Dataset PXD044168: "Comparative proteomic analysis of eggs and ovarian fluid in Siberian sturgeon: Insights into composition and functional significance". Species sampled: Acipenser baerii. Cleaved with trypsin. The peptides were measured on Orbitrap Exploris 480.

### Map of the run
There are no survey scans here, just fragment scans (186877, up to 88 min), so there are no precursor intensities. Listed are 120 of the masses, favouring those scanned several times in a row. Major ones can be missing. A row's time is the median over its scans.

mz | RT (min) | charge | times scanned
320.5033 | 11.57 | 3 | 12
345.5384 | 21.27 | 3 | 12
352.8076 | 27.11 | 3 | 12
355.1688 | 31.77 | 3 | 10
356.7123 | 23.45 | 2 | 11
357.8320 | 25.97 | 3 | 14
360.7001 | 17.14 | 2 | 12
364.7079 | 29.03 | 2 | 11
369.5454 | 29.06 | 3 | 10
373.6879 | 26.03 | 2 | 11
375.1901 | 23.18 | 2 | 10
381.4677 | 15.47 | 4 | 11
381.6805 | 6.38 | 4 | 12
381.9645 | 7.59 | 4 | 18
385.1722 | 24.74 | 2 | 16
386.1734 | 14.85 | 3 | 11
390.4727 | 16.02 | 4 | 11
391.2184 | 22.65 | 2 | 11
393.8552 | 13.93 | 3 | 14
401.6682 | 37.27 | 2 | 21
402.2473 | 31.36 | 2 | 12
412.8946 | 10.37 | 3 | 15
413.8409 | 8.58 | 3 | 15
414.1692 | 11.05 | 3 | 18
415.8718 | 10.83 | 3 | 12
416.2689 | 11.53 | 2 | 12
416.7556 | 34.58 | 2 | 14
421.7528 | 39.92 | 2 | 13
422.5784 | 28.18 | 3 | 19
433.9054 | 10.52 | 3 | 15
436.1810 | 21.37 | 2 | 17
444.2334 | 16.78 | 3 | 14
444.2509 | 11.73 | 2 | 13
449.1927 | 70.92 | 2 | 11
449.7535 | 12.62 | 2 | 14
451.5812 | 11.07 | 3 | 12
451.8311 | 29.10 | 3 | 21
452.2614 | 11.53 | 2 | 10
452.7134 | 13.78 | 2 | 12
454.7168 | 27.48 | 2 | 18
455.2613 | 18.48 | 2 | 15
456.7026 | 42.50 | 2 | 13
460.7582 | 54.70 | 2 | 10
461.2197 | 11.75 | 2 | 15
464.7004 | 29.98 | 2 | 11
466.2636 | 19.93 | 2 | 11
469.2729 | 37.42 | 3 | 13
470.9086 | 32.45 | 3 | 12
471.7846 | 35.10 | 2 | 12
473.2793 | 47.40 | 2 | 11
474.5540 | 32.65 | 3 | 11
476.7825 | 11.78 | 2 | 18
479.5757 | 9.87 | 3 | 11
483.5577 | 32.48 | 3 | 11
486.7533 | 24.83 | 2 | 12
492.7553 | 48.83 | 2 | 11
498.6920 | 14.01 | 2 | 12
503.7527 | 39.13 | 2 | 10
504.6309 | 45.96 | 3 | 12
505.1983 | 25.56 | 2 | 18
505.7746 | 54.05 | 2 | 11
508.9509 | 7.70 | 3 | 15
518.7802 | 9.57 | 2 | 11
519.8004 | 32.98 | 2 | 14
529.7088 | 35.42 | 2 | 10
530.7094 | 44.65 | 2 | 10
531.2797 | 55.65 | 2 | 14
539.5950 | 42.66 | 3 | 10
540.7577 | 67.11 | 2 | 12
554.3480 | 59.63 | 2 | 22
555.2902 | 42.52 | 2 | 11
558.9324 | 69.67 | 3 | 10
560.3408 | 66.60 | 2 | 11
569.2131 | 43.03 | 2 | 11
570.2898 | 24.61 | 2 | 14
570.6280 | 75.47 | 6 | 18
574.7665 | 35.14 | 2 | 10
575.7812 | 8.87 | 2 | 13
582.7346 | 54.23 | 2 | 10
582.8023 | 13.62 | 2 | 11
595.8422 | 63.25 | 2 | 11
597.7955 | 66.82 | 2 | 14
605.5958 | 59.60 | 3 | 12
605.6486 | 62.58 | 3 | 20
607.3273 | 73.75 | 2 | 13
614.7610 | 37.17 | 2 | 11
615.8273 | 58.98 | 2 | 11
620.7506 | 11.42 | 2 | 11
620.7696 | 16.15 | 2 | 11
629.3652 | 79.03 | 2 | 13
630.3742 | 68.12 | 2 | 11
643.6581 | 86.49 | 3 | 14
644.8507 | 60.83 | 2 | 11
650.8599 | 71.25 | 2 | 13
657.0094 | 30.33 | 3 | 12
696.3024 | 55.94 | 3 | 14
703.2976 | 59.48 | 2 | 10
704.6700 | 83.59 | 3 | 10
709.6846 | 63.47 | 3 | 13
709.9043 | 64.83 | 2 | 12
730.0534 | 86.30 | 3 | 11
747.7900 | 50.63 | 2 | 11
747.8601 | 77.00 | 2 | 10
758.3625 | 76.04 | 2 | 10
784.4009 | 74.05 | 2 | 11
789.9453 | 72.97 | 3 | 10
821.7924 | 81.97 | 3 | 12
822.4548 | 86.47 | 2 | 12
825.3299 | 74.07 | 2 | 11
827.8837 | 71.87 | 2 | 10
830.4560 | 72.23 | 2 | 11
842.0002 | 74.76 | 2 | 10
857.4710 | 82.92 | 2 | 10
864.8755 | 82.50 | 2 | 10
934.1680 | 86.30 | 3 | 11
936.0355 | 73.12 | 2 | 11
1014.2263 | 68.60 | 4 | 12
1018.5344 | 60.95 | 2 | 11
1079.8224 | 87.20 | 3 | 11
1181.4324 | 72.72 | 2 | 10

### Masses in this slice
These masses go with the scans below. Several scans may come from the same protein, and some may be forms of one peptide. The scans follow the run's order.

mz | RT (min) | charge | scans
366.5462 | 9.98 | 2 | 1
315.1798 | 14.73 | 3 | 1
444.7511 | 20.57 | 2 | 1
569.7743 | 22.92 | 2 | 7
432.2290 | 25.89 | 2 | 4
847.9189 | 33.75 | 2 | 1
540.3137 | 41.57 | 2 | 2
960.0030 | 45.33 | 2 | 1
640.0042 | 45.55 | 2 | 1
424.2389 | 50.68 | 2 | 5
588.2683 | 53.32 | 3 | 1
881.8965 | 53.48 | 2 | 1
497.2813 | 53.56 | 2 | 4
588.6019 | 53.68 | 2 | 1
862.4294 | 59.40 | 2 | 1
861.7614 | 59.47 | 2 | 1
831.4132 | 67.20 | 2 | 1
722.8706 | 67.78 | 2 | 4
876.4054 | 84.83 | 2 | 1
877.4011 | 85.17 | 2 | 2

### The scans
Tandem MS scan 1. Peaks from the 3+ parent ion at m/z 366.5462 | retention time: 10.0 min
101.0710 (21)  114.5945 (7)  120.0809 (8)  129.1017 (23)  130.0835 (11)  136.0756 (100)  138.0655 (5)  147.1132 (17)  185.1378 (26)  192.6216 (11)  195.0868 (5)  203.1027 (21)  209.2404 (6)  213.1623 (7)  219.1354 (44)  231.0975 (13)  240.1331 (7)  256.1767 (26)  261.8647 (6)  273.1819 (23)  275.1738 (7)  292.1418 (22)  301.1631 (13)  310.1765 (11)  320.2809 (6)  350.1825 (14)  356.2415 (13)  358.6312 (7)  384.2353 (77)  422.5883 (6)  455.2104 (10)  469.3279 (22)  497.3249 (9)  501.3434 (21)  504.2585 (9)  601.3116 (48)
Candidate: RVQLPGHYK, 99%
Identified fragments:
y1: 147.1132
y2: 310.1765
y4: 504.2585
y5: 601.3116
b2: 256.1767
b3: 384.2353
b3++: 192.6216
b4: 497.3249
y1-H2O: 129.1017
b2-NH3++: 120.0809
a3: 356.2415
a4: 469.3279
internal GH: 195.0868
internal PGH: 292.1418
imm(Q): 101.0710
imm(Y): 136.0756

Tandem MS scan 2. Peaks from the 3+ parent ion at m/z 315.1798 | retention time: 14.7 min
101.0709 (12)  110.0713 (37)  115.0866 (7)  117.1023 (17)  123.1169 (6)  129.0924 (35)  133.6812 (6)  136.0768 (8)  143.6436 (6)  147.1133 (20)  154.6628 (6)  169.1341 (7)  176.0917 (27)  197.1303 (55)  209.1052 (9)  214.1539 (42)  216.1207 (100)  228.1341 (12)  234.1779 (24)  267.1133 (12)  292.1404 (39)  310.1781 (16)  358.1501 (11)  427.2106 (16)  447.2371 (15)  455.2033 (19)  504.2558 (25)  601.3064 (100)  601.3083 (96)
Candidate: VQLPGHYK picked at isotope +2, 99%
Identified fragments:
y1: 147.1133
y2: 310.1781
y3: 447.2371
y4: 504.2558
y5: 601.3083
b2: 228.1341
internal PGH: 292.1404
internal GHY: 358.1501
internal PGHY: 455.2033
imm(Q): 101.0709
imm(H): 110.0713
imm(Y): 136.0768

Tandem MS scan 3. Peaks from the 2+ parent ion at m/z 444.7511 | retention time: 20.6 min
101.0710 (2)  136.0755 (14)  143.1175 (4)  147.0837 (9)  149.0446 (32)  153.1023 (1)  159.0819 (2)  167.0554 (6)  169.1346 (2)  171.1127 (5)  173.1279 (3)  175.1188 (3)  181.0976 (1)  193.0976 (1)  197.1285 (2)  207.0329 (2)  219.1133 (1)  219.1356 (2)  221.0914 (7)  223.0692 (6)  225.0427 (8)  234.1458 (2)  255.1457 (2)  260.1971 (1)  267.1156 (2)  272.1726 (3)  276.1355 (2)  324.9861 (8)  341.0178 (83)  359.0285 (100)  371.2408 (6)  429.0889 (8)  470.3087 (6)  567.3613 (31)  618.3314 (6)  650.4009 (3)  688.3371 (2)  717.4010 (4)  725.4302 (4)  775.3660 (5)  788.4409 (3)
Candidate: YGTPVVPR, 99%
Identified fragments:
y1: 175.1188
y2: 272.1726
y3: 371.2408
y4: 470.3087
y5: 567.3613
y7: 725.4302
b2: 221.0914
y2-NH3: 255.1457
y6-H2O: 650.4009
a2: 193.0976
imm(Y): 136.0755

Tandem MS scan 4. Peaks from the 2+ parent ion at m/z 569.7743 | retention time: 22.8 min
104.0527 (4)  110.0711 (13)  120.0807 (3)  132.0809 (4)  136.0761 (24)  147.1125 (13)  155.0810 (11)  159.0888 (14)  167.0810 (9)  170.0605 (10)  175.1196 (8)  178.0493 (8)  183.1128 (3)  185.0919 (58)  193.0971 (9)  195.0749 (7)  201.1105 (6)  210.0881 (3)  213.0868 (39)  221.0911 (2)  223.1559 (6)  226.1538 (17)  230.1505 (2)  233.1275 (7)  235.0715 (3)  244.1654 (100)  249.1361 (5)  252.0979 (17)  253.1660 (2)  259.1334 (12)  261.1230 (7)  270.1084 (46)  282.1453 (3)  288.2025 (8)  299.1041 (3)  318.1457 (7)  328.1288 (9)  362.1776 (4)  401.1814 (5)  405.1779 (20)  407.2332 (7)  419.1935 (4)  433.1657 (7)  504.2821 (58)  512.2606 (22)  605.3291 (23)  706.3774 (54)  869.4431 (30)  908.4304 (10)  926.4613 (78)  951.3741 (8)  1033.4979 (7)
Candidate: DPGYTTPYPK, 99%
Identified fragments:
y1: 147.1125
y2: 244.1654
y3: 407.2332
y4: 504.2821
y5: 605.3291
y6: 706.3774
y7: 869.4431
y8: 926.4613
y9++: 512.2606
b2: 213.0868
b3: 270.1084
y2-H2O: 226.1538
b2-H2O: 195.0749
b3-H2O: 252.0979
a2: 185.0919
internal PG: 155.0810
internal GY-CO: 193.0971
internal GY: 221.0911
internal PY-CO: 233.1275
internal PY: 261.1230
internal PGY: 318.1457
internal PGYT: 419.1935
imm(Y): 136.0761

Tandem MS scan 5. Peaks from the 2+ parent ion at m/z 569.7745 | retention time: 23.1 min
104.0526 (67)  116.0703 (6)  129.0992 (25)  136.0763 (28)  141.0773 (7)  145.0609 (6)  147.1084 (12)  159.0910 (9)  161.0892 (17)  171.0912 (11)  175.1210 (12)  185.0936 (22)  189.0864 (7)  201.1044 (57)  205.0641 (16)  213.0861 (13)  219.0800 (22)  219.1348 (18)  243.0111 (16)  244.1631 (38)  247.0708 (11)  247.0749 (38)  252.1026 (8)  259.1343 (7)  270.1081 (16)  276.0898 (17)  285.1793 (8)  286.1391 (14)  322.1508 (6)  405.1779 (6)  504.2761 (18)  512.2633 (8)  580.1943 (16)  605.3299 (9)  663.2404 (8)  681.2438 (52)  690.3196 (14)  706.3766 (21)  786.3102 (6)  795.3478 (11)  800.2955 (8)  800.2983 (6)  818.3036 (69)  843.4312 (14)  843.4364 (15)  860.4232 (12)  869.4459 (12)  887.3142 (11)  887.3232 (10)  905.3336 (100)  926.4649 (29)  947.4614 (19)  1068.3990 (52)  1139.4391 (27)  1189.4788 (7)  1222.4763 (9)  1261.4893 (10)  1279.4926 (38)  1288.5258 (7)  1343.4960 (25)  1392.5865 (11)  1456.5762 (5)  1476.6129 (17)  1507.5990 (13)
The same precursor as scan 4 and at about the same time. The peaks in common include that scan's b3, y2, y4, y5, y6, y7, y8 and y9++.
Candidate: DPGYTTPYPK, 99%
Identified fragments:
y2: 244.1631
y4: 504.2761
y5: 605.3299
y6: 706.3766
y7: 869.4459
y8: 926.4649
y9++: 512.2633
b2: 213.0861
b3: 270.1081
b3-H2O: 252.1026
a2: 185.0936
imm(Y): 136.0763

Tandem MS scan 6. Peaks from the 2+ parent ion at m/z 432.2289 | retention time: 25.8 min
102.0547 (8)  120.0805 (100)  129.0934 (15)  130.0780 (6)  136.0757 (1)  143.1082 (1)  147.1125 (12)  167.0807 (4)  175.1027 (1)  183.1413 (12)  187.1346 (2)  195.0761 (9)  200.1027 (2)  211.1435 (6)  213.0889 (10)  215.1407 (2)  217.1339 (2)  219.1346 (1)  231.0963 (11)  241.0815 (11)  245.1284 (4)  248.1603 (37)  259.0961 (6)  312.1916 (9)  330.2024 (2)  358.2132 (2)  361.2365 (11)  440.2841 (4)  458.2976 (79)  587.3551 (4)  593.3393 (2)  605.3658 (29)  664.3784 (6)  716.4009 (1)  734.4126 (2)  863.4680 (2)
Candidate: EEFPITK, 95%
Identified fragments:
y1: 147.1125
y2: 248.1603
y4: 458.2976
y5: 605.3658
y6: 734.4126
b2: 259.0961
y4-H2O: 440.2841
y5-H2O: 587.3551
y6-H2O: 716.4009
b2-H2O: 241.0815
a1: 102.0547
a2: 231.0963
internal PI: 211.1435
internal IT: 215.1407
internal FP-CO: 217.1339
internal FP: 245.1284
internal PIT: 312.1916
internal FPI: 358.2132
imm(F): 120.0805

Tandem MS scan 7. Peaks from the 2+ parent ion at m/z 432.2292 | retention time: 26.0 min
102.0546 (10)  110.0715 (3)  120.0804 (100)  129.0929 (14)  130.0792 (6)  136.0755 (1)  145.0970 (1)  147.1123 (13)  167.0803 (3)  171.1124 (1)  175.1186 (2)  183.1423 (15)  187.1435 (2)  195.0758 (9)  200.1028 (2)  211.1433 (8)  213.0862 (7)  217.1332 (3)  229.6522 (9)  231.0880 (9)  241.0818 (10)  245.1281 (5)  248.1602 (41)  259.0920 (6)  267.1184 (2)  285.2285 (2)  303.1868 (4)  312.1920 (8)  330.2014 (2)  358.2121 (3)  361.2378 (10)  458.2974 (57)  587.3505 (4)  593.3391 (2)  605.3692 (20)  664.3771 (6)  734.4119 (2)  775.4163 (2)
The same precursor as scan 6 and at about the same time. Shared peaks include scan 6's b2, y1, y2, y4, y5 and y6.
Candidate: EEFPITK, 99%
Identified fragments:
y1: 147.1123
y2: 248.1602
y4: 458.2974
y4++: 229.6522
y5: 605.3692
y5++: 303.1868
y6: 734.4119
b2: 259.0920
y5-H2O: 587.3505
b2-H2O: 241.0818
a1: 102.0546
internal PI: 211.1433
internal FP-CO: 217.1332
internal FP: 245.1281
internal PIT: 312.1920
internal FPI: 358.2121
imm(F): 120.0804

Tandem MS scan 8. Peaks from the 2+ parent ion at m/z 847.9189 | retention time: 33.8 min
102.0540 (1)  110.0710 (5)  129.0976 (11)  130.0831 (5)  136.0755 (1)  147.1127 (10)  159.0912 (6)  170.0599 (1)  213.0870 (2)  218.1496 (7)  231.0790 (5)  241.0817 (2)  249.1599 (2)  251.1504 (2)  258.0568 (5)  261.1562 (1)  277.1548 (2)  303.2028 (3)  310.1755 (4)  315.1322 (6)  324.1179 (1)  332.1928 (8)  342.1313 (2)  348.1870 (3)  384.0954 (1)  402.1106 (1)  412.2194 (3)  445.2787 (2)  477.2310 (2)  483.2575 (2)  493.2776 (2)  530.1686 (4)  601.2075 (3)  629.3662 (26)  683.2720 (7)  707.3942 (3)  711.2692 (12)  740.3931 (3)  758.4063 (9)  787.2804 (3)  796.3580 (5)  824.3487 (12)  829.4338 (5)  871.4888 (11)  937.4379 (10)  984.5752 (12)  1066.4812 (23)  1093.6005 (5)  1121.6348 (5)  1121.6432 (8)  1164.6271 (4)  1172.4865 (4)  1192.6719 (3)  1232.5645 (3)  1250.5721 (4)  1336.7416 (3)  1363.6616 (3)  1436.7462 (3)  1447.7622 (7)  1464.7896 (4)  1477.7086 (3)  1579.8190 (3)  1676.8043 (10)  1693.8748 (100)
Candidate: DDQGSAHLLEPSLNAK, 99%
Identified fragments:
y1: 147.1127
y2: 218.1496
y3: 332.1928
y4: 445.2787
y6: 629.3662
y7: 758.4063
y8: 871.4888
y9: 984.5752
y10: 1121.6348
y11: 1192.6719
y13: 1336.7416
y14: 1464.7896
y15: 1579.8190
b7: 711.2692
b8: 824.3487
b9: 937.4379
b10: 1066.4812
b12: 1250.5721
b13: 1363.6616
b14: 1477.7086
y7-H2O: 740.3931
y14-NH3: 1447.7622
b12-H2O: 1232.5645
a7: 683.2720
a8: 796.3580
internal HL: 251.1504
internal PSLN: 412.2194
internal PSLNA: 483.2575
internal HLLE: 493.2776
imm(E): 102.0540
imm(H): 110.0710

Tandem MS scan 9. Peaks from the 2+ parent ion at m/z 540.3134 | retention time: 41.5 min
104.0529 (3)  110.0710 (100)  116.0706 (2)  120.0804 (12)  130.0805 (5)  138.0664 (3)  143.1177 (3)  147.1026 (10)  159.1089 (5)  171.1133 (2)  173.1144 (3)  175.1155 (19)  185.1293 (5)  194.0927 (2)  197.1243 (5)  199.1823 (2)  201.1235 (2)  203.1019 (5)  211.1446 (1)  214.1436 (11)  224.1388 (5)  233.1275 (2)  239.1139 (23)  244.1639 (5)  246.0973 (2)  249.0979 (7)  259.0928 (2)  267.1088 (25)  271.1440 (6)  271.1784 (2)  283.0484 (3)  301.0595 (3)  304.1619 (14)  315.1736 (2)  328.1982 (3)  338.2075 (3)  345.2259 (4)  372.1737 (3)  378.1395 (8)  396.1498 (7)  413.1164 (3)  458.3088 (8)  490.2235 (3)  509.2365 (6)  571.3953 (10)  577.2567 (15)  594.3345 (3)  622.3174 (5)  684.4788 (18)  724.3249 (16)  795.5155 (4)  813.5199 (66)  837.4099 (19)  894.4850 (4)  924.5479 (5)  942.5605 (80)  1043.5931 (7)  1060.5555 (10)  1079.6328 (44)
Candidate: HEELLIGLR, 99%
Identified fragments:
y1: 175.1155
y3: 345.2259
y4: 458.3088
y5: 571.3953
y6: 684.4788
y7: 813.5199
y8: 942.5605
b2: 267.1088
b3: 396.1498
b4: 509.2365
b5: 622.3174
y2-NH3: 271.1784
y3-NH3: 328.1982
y7-H2O: 795.5155
y8-H2O: 924.5479
b2-H2O: 249.0979
b3-H2O: 378.1395
a2: 239.1139
internal IG-CO: 143.1177
internal IG: 171.1133
internal EE: 259.0928
internal EEL: 372.1737
imm(H): 110.0710
Probable co-eluting peptide: QLLFSADER, 2+, precursor 539.78. Ions: y2 304.1619, y4 490.2235, y5 577.2567, y6 724.3249, y7 837.4099

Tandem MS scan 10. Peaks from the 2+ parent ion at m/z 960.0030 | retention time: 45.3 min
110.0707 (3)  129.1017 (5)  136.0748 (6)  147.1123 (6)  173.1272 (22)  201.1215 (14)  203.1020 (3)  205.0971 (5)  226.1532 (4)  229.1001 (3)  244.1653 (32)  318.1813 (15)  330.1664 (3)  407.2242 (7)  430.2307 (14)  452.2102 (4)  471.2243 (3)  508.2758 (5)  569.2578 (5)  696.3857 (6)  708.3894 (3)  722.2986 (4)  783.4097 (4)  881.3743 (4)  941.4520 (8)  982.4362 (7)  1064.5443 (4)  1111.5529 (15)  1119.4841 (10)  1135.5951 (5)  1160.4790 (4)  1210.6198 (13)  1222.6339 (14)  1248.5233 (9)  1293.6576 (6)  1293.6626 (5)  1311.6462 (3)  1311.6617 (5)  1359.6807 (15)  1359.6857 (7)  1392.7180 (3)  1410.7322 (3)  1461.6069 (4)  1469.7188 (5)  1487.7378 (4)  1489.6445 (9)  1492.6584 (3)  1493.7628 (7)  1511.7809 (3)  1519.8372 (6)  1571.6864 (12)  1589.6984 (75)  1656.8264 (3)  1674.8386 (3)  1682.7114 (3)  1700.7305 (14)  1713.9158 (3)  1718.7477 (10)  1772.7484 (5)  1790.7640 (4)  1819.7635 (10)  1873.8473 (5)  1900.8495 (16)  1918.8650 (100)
Candidate: GFLLQHSAQEVTVTYPK picked at isotope +1, 99%
Identified fragments:
y1: 147.1123
y2: 244.1653
y3: 407.2242
y4: 508.2758
y6: 708.3894
y9: 1064.5443
y10: 1135.5951
y11: 1222.6339
y12: 1359.6857
y13: 1487.7378
y15: 1713.9158
b2: 205.0971
b3: 318.1813
b6: 696.3857
b7: 783.4097
b10: 1111.5529
b11: 1210.6198
b12: 1311.6617
b13: 1410.7322
b14: 1511.7809
b15: 1674.8386
y1-H2O: 129.1017
y2-H2O: 226.1532
y13-H2O: 1469.7188
b12-H2O: 1293.6576
b13-H2O: 1392.7180
b14-H2O: 1493.7628
b15-H2O: 1656.8264
internal EVT: 330.1664
imm(H): 110.0707
imm(Y): 136.0748

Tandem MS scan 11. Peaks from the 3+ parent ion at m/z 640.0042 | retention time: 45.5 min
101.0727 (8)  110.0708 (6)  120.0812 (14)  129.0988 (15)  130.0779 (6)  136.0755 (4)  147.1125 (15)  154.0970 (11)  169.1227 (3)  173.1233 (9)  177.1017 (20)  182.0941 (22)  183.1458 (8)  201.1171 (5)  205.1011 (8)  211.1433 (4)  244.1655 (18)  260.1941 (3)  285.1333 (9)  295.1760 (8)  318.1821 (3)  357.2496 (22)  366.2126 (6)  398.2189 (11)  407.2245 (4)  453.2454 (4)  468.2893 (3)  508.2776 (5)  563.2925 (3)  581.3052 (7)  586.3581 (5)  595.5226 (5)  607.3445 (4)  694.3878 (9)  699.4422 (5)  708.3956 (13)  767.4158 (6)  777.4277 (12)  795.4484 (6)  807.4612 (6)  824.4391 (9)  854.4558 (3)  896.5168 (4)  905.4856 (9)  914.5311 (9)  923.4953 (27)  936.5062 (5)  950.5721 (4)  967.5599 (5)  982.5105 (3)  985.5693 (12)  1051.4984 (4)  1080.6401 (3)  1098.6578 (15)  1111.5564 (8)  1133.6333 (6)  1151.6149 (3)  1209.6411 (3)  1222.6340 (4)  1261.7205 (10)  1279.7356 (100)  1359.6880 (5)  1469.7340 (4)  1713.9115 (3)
Candidate: GFLLQHSAQEVTVTYPK, 99%
Identified fragments:
y1: 147.1125
y2: 244.1655
y3: 407.2245
y4: 508.2776
y5: 607.3445
y6: 708.3956
y7: 807.4612
y8: 936.5062
y11: 1222.6340
y12: 1359.6880
y15: 1713.9115
b2: 205.1011
b3: 318.1821
b8: 854.4558
b9: 982.5105
b10: 1111.5564
y5-H2O++: 295.1760
y13-H2O: 1469.7340
a2: 177.1017
imm(H): 110.0708
imm(F): 120.0812
imm(Y): 136.0755

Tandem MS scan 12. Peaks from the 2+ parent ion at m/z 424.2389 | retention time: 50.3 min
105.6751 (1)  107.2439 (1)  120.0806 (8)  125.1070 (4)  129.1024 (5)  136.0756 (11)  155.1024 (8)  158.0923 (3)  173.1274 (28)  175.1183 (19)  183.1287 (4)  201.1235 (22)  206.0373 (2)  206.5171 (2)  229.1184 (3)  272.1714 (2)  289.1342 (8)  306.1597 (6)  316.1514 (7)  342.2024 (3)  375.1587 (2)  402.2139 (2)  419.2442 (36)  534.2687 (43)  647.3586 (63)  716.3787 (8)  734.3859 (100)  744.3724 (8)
Candidate: LSLDIMR, 99%
Identified fragments:
y1: 175.1183
y2: 306.1597
y3: 419.2442
y4: 534.2687
y5: 647.3586
y6: 734.3859
b2: 201.1235
y1-NH3: 158.0923
y2-NH3: 289.1342
y3-NH3: 402.2139
y6-H2O: 716.3787
a2: 173.1274
internal LD: 229.1184
internal SLD: 316.1514
internal LDI: 342.2024

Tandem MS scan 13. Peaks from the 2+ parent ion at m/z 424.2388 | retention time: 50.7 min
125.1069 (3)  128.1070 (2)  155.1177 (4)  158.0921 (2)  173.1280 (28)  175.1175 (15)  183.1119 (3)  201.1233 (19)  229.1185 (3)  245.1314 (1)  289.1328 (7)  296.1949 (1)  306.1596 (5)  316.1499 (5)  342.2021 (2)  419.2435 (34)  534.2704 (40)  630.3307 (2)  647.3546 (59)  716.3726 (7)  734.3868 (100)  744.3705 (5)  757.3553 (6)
The same precursor as scan 12 and at about the same time. The peaks in common include that scan's b2, y1, y2, y3, y4, y5 and y6.
Candidate: LSLDIMR, 99%
Identified fragments:
y1: 175.1175
y2: 306.1596
y3: 419.2435
y4: 534.2704
y5: 647.3546
y6: 734.3868
b2: 201.1233
y1-NH3: 158.0921
y2-NH3: 289.1328
y5-NH3: 630.3307
y6-H2O: 716.3726
b2-H2O: 183.1119
b3-H2O: 296.1949
a2: 173.1280
internal LD: 229.1185
internal IM: 245.1314
internal SLD: 316.1499
internal LDI: 342.2021

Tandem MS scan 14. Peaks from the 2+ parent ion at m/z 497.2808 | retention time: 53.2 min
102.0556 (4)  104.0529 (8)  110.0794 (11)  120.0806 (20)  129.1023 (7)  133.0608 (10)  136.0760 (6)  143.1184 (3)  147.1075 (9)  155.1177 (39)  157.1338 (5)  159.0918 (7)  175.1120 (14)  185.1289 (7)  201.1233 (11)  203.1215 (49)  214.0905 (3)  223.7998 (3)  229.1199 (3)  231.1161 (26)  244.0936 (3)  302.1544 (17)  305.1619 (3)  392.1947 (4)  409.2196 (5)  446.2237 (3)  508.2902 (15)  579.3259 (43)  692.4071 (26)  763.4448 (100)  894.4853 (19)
Candidate: VMALAVSFR, 99%
Identified fragments:
y3: 409.2196
y4: 508.2902
y5: 579.3259
y6: 692.4071
y7: 763.4448
y8: 894.4853
b2: 231.1161
b3: 302.1544
y2-NH3: 305.1619
y3-NH3: 392.1947
a2: 203.1215
internal AL-CO: 157.1338
internal AL: 185.1289
imm(M): 104.0529
imm(F): 120.0806

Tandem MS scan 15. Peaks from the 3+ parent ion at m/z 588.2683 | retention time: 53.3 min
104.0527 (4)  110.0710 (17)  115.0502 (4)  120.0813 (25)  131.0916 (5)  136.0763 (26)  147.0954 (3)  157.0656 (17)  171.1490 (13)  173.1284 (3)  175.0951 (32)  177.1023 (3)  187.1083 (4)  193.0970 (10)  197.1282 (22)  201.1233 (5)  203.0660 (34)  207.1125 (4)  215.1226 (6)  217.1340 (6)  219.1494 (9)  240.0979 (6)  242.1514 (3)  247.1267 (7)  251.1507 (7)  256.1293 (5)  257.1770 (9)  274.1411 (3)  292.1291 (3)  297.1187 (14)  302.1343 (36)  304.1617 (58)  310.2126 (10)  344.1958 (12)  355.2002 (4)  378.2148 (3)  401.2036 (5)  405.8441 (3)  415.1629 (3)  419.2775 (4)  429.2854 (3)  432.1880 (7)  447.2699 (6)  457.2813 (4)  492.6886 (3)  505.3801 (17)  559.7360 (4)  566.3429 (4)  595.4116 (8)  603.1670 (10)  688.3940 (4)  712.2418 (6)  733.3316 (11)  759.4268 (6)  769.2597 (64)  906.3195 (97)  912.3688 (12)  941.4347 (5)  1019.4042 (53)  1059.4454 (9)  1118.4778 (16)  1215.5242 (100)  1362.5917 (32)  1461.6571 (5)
Candidate: SDVVFPVLHGSC(mmts)GDER, 99%
Identified fragments:
y2: 304.1617
y6: 712.2418
y7: 769.2597
y8: 906.3195
y9: 1019.4042
y10: 1118.4778
y10++: 559.7360
y11: 1215.5242
y12: 1362.5917
y13: 1461.6571
b2: 203.0660
b3: 302.1343
b4: 401.2036
a3: 274.1411
internal PV: 197.1282
internal LH: 251.1507
internal PVL: 310.2126
internal VFP: 344.1958
internal PVLH: 447.2699
internal FPVL: 457.2813
imm(H): 110.0710
imm(F): 120.0813

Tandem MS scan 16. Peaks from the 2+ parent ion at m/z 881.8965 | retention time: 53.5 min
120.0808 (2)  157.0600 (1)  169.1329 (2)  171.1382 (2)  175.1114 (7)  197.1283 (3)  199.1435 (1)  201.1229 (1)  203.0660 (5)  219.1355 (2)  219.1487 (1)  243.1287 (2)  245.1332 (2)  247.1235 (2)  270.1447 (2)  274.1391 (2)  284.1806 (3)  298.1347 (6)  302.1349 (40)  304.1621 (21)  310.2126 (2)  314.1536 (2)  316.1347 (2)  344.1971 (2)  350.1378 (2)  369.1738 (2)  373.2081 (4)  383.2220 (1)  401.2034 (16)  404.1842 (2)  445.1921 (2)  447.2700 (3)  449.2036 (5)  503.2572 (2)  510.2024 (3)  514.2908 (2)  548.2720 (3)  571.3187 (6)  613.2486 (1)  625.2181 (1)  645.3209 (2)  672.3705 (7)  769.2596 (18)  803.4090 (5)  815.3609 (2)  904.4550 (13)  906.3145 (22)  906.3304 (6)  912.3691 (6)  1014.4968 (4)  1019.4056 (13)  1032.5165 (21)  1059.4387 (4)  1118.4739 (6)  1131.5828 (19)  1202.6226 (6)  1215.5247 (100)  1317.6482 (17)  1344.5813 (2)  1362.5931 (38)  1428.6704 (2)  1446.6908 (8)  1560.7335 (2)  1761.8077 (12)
Same neutral mass as scan 15, in a different charge state and at about the same time. The peaks in common include that scan's b4, y2, y7, y8, y9, y10, y11 and y12.
Candidate: SDVVFPVLHGSC(mmts)GDER, 99%
Identified fragments:
y2: 304.1621
y7: 769.2596
y8: 906.3145
y9: 1019.4056
y9++: 510.2024
y10: 1118.4739
y11: 1215.5247
y12: 1362.5931
y14: 1560.7335
b2: 203.0660
b3: 302.1349
b4: 401.2034
b5: 548.2720
b6: 645.3209
a3: 274.1391
a4: 373.2081
internal PV-CO: 169.1329
internal PV: 197.1283
internal VV: 199.1435
internal PVL: 310.2126
internal VFP: 344.1971
internal PVLH: 447.2700
imm(F): 120.0808

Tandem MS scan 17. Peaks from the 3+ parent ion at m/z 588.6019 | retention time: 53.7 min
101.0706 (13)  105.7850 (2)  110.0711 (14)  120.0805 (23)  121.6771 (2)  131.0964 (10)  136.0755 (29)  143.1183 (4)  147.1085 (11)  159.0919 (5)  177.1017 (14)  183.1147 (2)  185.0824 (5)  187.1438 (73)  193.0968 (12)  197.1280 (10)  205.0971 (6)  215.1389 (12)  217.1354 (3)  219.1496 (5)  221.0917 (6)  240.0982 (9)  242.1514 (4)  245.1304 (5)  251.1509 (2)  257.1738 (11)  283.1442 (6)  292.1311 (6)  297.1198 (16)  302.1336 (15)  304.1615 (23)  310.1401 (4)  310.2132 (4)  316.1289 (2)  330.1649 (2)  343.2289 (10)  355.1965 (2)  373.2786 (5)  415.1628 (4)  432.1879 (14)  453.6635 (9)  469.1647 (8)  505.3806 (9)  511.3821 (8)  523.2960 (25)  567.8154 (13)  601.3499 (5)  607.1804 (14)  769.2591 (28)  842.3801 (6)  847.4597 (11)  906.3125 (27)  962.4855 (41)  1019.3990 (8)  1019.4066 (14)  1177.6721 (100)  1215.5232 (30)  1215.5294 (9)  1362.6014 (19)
Candidate: SDVVFPVLHGSC(mmts)GDER picked at isotope +1, 90%
Identified fragments:
y2: 304.1615
y7: 769.2591
y8: 906.3125
y8++: 453.6635
y9: 1019.4066
y11: 1215.5232
y12: 1362.6014
b3: 302.1336
internal PVL: 310.2132
imm(H): 110.0711
imm(F): 120.0805

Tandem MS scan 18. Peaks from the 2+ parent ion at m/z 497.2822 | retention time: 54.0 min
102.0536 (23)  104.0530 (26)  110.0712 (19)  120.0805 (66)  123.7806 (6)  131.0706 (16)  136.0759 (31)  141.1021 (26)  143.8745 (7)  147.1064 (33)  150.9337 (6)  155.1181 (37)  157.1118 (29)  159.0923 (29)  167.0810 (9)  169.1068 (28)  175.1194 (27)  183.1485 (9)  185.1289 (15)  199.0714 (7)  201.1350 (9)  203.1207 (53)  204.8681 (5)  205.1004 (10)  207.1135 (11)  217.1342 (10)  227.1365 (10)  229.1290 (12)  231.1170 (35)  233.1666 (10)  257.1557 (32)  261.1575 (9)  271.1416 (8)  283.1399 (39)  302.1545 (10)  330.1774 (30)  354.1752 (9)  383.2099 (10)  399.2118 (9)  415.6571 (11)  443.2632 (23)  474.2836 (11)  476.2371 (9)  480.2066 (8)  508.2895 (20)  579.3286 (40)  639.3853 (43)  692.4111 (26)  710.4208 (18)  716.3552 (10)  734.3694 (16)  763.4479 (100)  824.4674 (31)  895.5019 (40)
The same precursor as scan 14. The peaks in common include that scan's b2, b3, y4, y5, y6 and y7.
Candidate: VMALAVSFR, 99%
Identified fragments:
y1: 175.1194
y4: 508.2895
y5: 579.3286
y6: 692.4111
y7: 763.4479
b2: 231.1170
b3: 302.1545
a2: 203.1207
imm(M): 104.0530
imm(F): 120.0805

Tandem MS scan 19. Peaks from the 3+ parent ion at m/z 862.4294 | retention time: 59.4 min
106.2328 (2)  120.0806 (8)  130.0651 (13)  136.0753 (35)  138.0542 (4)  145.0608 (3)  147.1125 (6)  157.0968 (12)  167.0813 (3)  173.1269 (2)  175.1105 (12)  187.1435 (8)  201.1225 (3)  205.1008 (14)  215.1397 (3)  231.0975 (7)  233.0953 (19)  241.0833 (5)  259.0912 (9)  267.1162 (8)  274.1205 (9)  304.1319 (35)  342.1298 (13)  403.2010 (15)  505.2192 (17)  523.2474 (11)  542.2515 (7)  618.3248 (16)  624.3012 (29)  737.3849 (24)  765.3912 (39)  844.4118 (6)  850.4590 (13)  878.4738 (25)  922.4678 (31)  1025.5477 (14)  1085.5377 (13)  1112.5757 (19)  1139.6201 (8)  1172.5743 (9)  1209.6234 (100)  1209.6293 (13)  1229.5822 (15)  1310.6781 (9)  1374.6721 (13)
Candidate: KYIGGTSSQYSTTPSFLFLNSER picked at isotope +2, 90%
Identified fragments:
y5: 618.3248
y6: 765.3912
y7: 878.4738
y8: 1025.5477
y9: 1112.5757
y10: 1209.6234
y11: 1310.6781
b9: 922.4678
b10: 1085.5377
b11: 1172.5743
b13: 1374.6721
b16-H2O++: 844.4118
imm(F): 120.0806
imm(Y): 136.0753

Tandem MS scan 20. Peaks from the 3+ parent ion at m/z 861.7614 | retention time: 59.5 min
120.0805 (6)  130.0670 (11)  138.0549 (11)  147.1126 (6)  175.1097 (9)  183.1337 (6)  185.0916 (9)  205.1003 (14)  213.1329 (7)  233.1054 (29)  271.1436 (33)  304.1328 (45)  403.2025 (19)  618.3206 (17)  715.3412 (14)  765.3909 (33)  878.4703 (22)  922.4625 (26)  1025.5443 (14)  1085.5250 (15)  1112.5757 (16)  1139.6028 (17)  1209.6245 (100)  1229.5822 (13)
Candidate: KYIGGTSSQYSTTPSFLFLNSER, 90%
Identified fragments:
y5: 618.3206
y6: 765.3909
y7: 878.4703
y8: 1025.5443
y9: 1112.5757
y10: 1209.6245
b9: 922.4625
b10: 1085.5250
internal PS: 185.0916
imm(F): 120.0805

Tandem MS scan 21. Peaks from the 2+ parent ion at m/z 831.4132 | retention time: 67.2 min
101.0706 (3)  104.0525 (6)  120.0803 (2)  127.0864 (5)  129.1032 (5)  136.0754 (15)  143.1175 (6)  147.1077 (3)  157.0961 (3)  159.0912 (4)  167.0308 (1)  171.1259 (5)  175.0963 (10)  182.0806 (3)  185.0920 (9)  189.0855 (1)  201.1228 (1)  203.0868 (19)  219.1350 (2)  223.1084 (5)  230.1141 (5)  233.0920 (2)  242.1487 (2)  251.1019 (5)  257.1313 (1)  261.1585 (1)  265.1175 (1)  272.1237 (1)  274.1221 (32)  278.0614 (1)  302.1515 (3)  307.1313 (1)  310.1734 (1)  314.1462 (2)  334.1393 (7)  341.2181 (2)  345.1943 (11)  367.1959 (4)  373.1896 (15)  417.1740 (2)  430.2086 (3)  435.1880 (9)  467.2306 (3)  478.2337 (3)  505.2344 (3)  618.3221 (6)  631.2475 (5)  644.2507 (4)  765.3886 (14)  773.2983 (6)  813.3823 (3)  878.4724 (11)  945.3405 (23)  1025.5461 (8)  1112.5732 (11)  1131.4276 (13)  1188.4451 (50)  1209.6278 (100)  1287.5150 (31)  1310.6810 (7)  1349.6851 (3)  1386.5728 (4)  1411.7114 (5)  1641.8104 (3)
Relative to scan 20, this peptide measures about 921.45 Da lighter. Shared peaks include that scan's y5, y6, y7, y8, y9 and y10.
Candidate: YSTTPSFLFLNSER, 99%
Identified fragments:
y4: 505.2344
y5: 618.3221
y6: 765.3886
y7: 878.4724
y8: 1025.5461
y9: 1112.5732
y10: 1209.6278
y11: 1310.6810
y12: 1411.7114
b2: 251.1019
y3-H2O: 373.1896
b2-H2O: 233.0920
b3-H2O: 334.1393
b4-H2O: 435.1880
a2: 223.1084
internal PS-CO: 157.0961
internal PS: 185.0920
internal ST: 189.0855
internal FL: 261.1585
imm(F): 120.0803
imm(Y): 136.0754

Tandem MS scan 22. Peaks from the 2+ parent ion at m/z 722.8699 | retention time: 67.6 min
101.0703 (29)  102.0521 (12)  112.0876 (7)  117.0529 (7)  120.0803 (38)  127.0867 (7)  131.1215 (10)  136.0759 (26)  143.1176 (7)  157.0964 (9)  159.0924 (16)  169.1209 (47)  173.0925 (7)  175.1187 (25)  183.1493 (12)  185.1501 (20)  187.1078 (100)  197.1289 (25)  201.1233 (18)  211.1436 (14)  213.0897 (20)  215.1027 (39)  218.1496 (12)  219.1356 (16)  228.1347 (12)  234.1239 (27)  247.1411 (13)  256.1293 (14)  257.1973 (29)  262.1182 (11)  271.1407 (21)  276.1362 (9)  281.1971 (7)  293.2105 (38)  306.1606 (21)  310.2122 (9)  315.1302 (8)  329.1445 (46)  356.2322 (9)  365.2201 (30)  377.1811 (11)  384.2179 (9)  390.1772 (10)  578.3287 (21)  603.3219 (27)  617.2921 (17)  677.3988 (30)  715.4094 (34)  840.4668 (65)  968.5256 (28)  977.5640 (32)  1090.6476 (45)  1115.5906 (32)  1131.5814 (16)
Candidate: DVNFQYVNVFAK picked at isotope +1, 99%
Identified fragments:
y2: 218.1496
y3: 365.2201
y5: 578.3287
y6: 677.3988
y7: 840.4668
y8: 968.5256
y9: 1115.5906
b2: 215.1027
b3: 329.1445
y2-NH3: 201.1233
a2: 187.1078
internal NF-CO: 234.1239
internal NF: 262.1182
internal FQ: 276.1362
internal YVN: 377.1811
internal NFQ: 390.1772
imm(Q): 101.0703
imm(F): 120.0803
imm(Y): 136.0759

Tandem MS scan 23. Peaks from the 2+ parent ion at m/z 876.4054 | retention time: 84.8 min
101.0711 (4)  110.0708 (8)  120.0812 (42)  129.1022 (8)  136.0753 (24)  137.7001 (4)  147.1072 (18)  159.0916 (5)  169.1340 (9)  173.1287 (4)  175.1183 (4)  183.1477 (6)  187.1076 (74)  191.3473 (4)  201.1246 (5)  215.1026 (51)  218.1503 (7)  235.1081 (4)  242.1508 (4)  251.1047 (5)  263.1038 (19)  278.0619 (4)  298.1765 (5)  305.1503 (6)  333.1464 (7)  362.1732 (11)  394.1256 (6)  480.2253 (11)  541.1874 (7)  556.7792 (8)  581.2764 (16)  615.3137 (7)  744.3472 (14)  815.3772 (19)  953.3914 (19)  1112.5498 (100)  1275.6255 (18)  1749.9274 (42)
Candidate: DVFDYPSLAYTMMAK, 99%
Identified fragments:
y2: 218.1503
y4: 480.2253
y5: 581.2764
y6: 744.3472
y7: 815.3772
y10: 1112.5498
y10++: 556.7792
y11: 1275.6255
b2: 215.1026
b3: 362.1732
y1-H2O: 129.1022
y2-NH3: 201.1246
a2: 187.1076
internal AY: 235.1081
internal FD: 263.1038
internal PSL: 298.1765
imm(F): 120.0812
imm(Y): 136.0753

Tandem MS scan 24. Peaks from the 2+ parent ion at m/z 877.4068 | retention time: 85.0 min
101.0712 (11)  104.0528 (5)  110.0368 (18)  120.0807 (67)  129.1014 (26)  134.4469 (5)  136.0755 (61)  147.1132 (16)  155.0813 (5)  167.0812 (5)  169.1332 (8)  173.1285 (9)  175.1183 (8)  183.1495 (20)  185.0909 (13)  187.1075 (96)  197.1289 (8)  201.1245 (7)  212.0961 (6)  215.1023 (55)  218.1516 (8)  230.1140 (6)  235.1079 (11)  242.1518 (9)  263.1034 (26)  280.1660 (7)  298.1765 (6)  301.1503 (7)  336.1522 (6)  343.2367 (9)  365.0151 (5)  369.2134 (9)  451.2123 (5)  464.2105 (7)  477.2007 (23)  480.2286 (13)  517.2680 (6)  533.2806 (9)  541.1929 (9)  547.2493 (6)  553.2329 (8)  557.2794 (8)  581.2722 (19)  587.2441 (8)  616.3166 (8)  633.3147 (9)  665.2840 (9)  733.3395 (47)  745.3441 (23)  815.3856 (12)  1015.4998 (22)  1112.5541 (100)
Candidate: DVFDYPSLAYTMMAK picked at isotope +2, 99%
Identified fragments:
y1: 147.1132
y2: 218.1516
y4: 480.2286
y5: 581.2722
y7: 815.3856
y9: 1015.4998
y10: 1112.5541
b2: 215.1023
b4: 477.2007
y1-H2O: 129.1014
y2-NH3: 201.1245
a2: 187.1075
internal PS-H2O: 167.0812
internal PS: 185.0909
internal AY: 235.1079
internal FD: 263.1034
internal PSL-H2O: 280.1660
internal PSL: 298.1765
internal PSLA: 369.2134
imm(M): 104.0528
imm(F): 120.0807
imm(Y): 136.0755

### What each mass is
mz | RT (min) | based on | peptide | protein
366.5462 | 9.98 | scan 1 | RVQLPGHYK | ZP domain-containing protein (A0AAD8CRJ5)
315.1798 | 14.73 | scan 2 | VQLPGHYK picked at isotope +2 | ZP domain-containing protein (A0AAD8CRJ5)
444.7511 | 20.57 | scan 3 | YGTPVVPR | ZP domain-containing protein (A0AAD8CRJ5)
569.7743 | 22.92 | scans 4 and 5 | DPGYTTPYPK | ZP domain-containing protein (A0AAD8CRJ5)
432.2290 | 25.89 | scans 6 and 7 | EEFPITK | ZP domain-containing protein (A0AAD8CRJ5)
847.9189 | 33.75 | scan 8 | DDQGSAHLLEPSLNAK | ZP domain-containing protein (A0AAD8CRJ5)
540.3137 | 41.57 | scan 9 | HEELLIGLR | ZP domain-containing protein (A0AAD8CRJ5)
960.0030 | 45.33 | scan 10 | GFLLQHSAQEVTVTYPK picked at isotope +1 | ZP domain-containing protein (A0AAD8CRJ5)
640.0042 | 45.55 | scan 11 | GFLLQHSAQEVTVTYPK | ZP domain-containing protein (A0AAD8CRJ5)
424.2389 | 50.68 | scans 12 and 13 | LSLDIMR | ZP domain-containing protein (A0AAD8CRJ5)
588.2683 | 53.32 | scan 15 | SDVVFPVLHGSC(mmts)GDER | ZP domain-containing protein (A0AAD8CRJ5)
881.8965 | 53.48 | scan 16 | SDVVFPVLHGSC(mmts)GDER | ZP domain-containing protein (A0AAD8CRJ5)
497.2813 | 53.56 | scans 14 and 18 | VMALAVSFR | ZP domain-containing protein (A0AAD8CRJ5)
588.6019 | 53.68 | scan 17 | SDVVFPVLHGSC(mmts)GDER picked at isotope +1 | ZP domain-containing protein (A0AAD8CRJ5)
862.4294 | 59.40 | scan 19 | KYIGGTSSQYSTTPSFLFLNSER picked at isotope +2 | ZP domain-containing protein (A0AAD8CRJ5)
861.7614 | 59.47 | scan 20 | KYIGGTSSQYSTTPSFLFLNSER | ZP domain-containing protein (A0AAD8CRJ5)
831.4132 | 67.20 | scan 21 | YSTTPSFLFLNSER | ZP domain-containing protein (A0AAD8CRJ5)
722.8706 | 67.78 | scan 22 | DVNFQYVNVFAK picked at isotope +1 | ZP domain-containing protein (A0AAD8CRJ5)
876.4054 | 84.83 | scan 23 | DVFDYPSLAYTMMAK | ZP domain-containing protein (A0AAD8CRJ5)
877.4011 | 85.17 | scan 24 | DVFDYPSLAYTMMAK picked at isotope +2 | ZP domain-containing protein (A0AAD8CRJ5)

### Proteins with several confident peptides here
- Scans 1, 2, 3, 4, 5, 6, 7, 8, 9, 10, 11, 12, 13, 14, 15, 16, 17, 18, 19, 20, 21, 22, 23 and 24: 15 peptides of ZP domain-containing protein (AOXY_G26035, A0AAD8CRJ5, Acipenser oxyrinchus). These scans cover residues 71-86, 235-258, 315-331, 433-475, 491-506, 567-575, 721-744 and 810-818 of its 946 residues.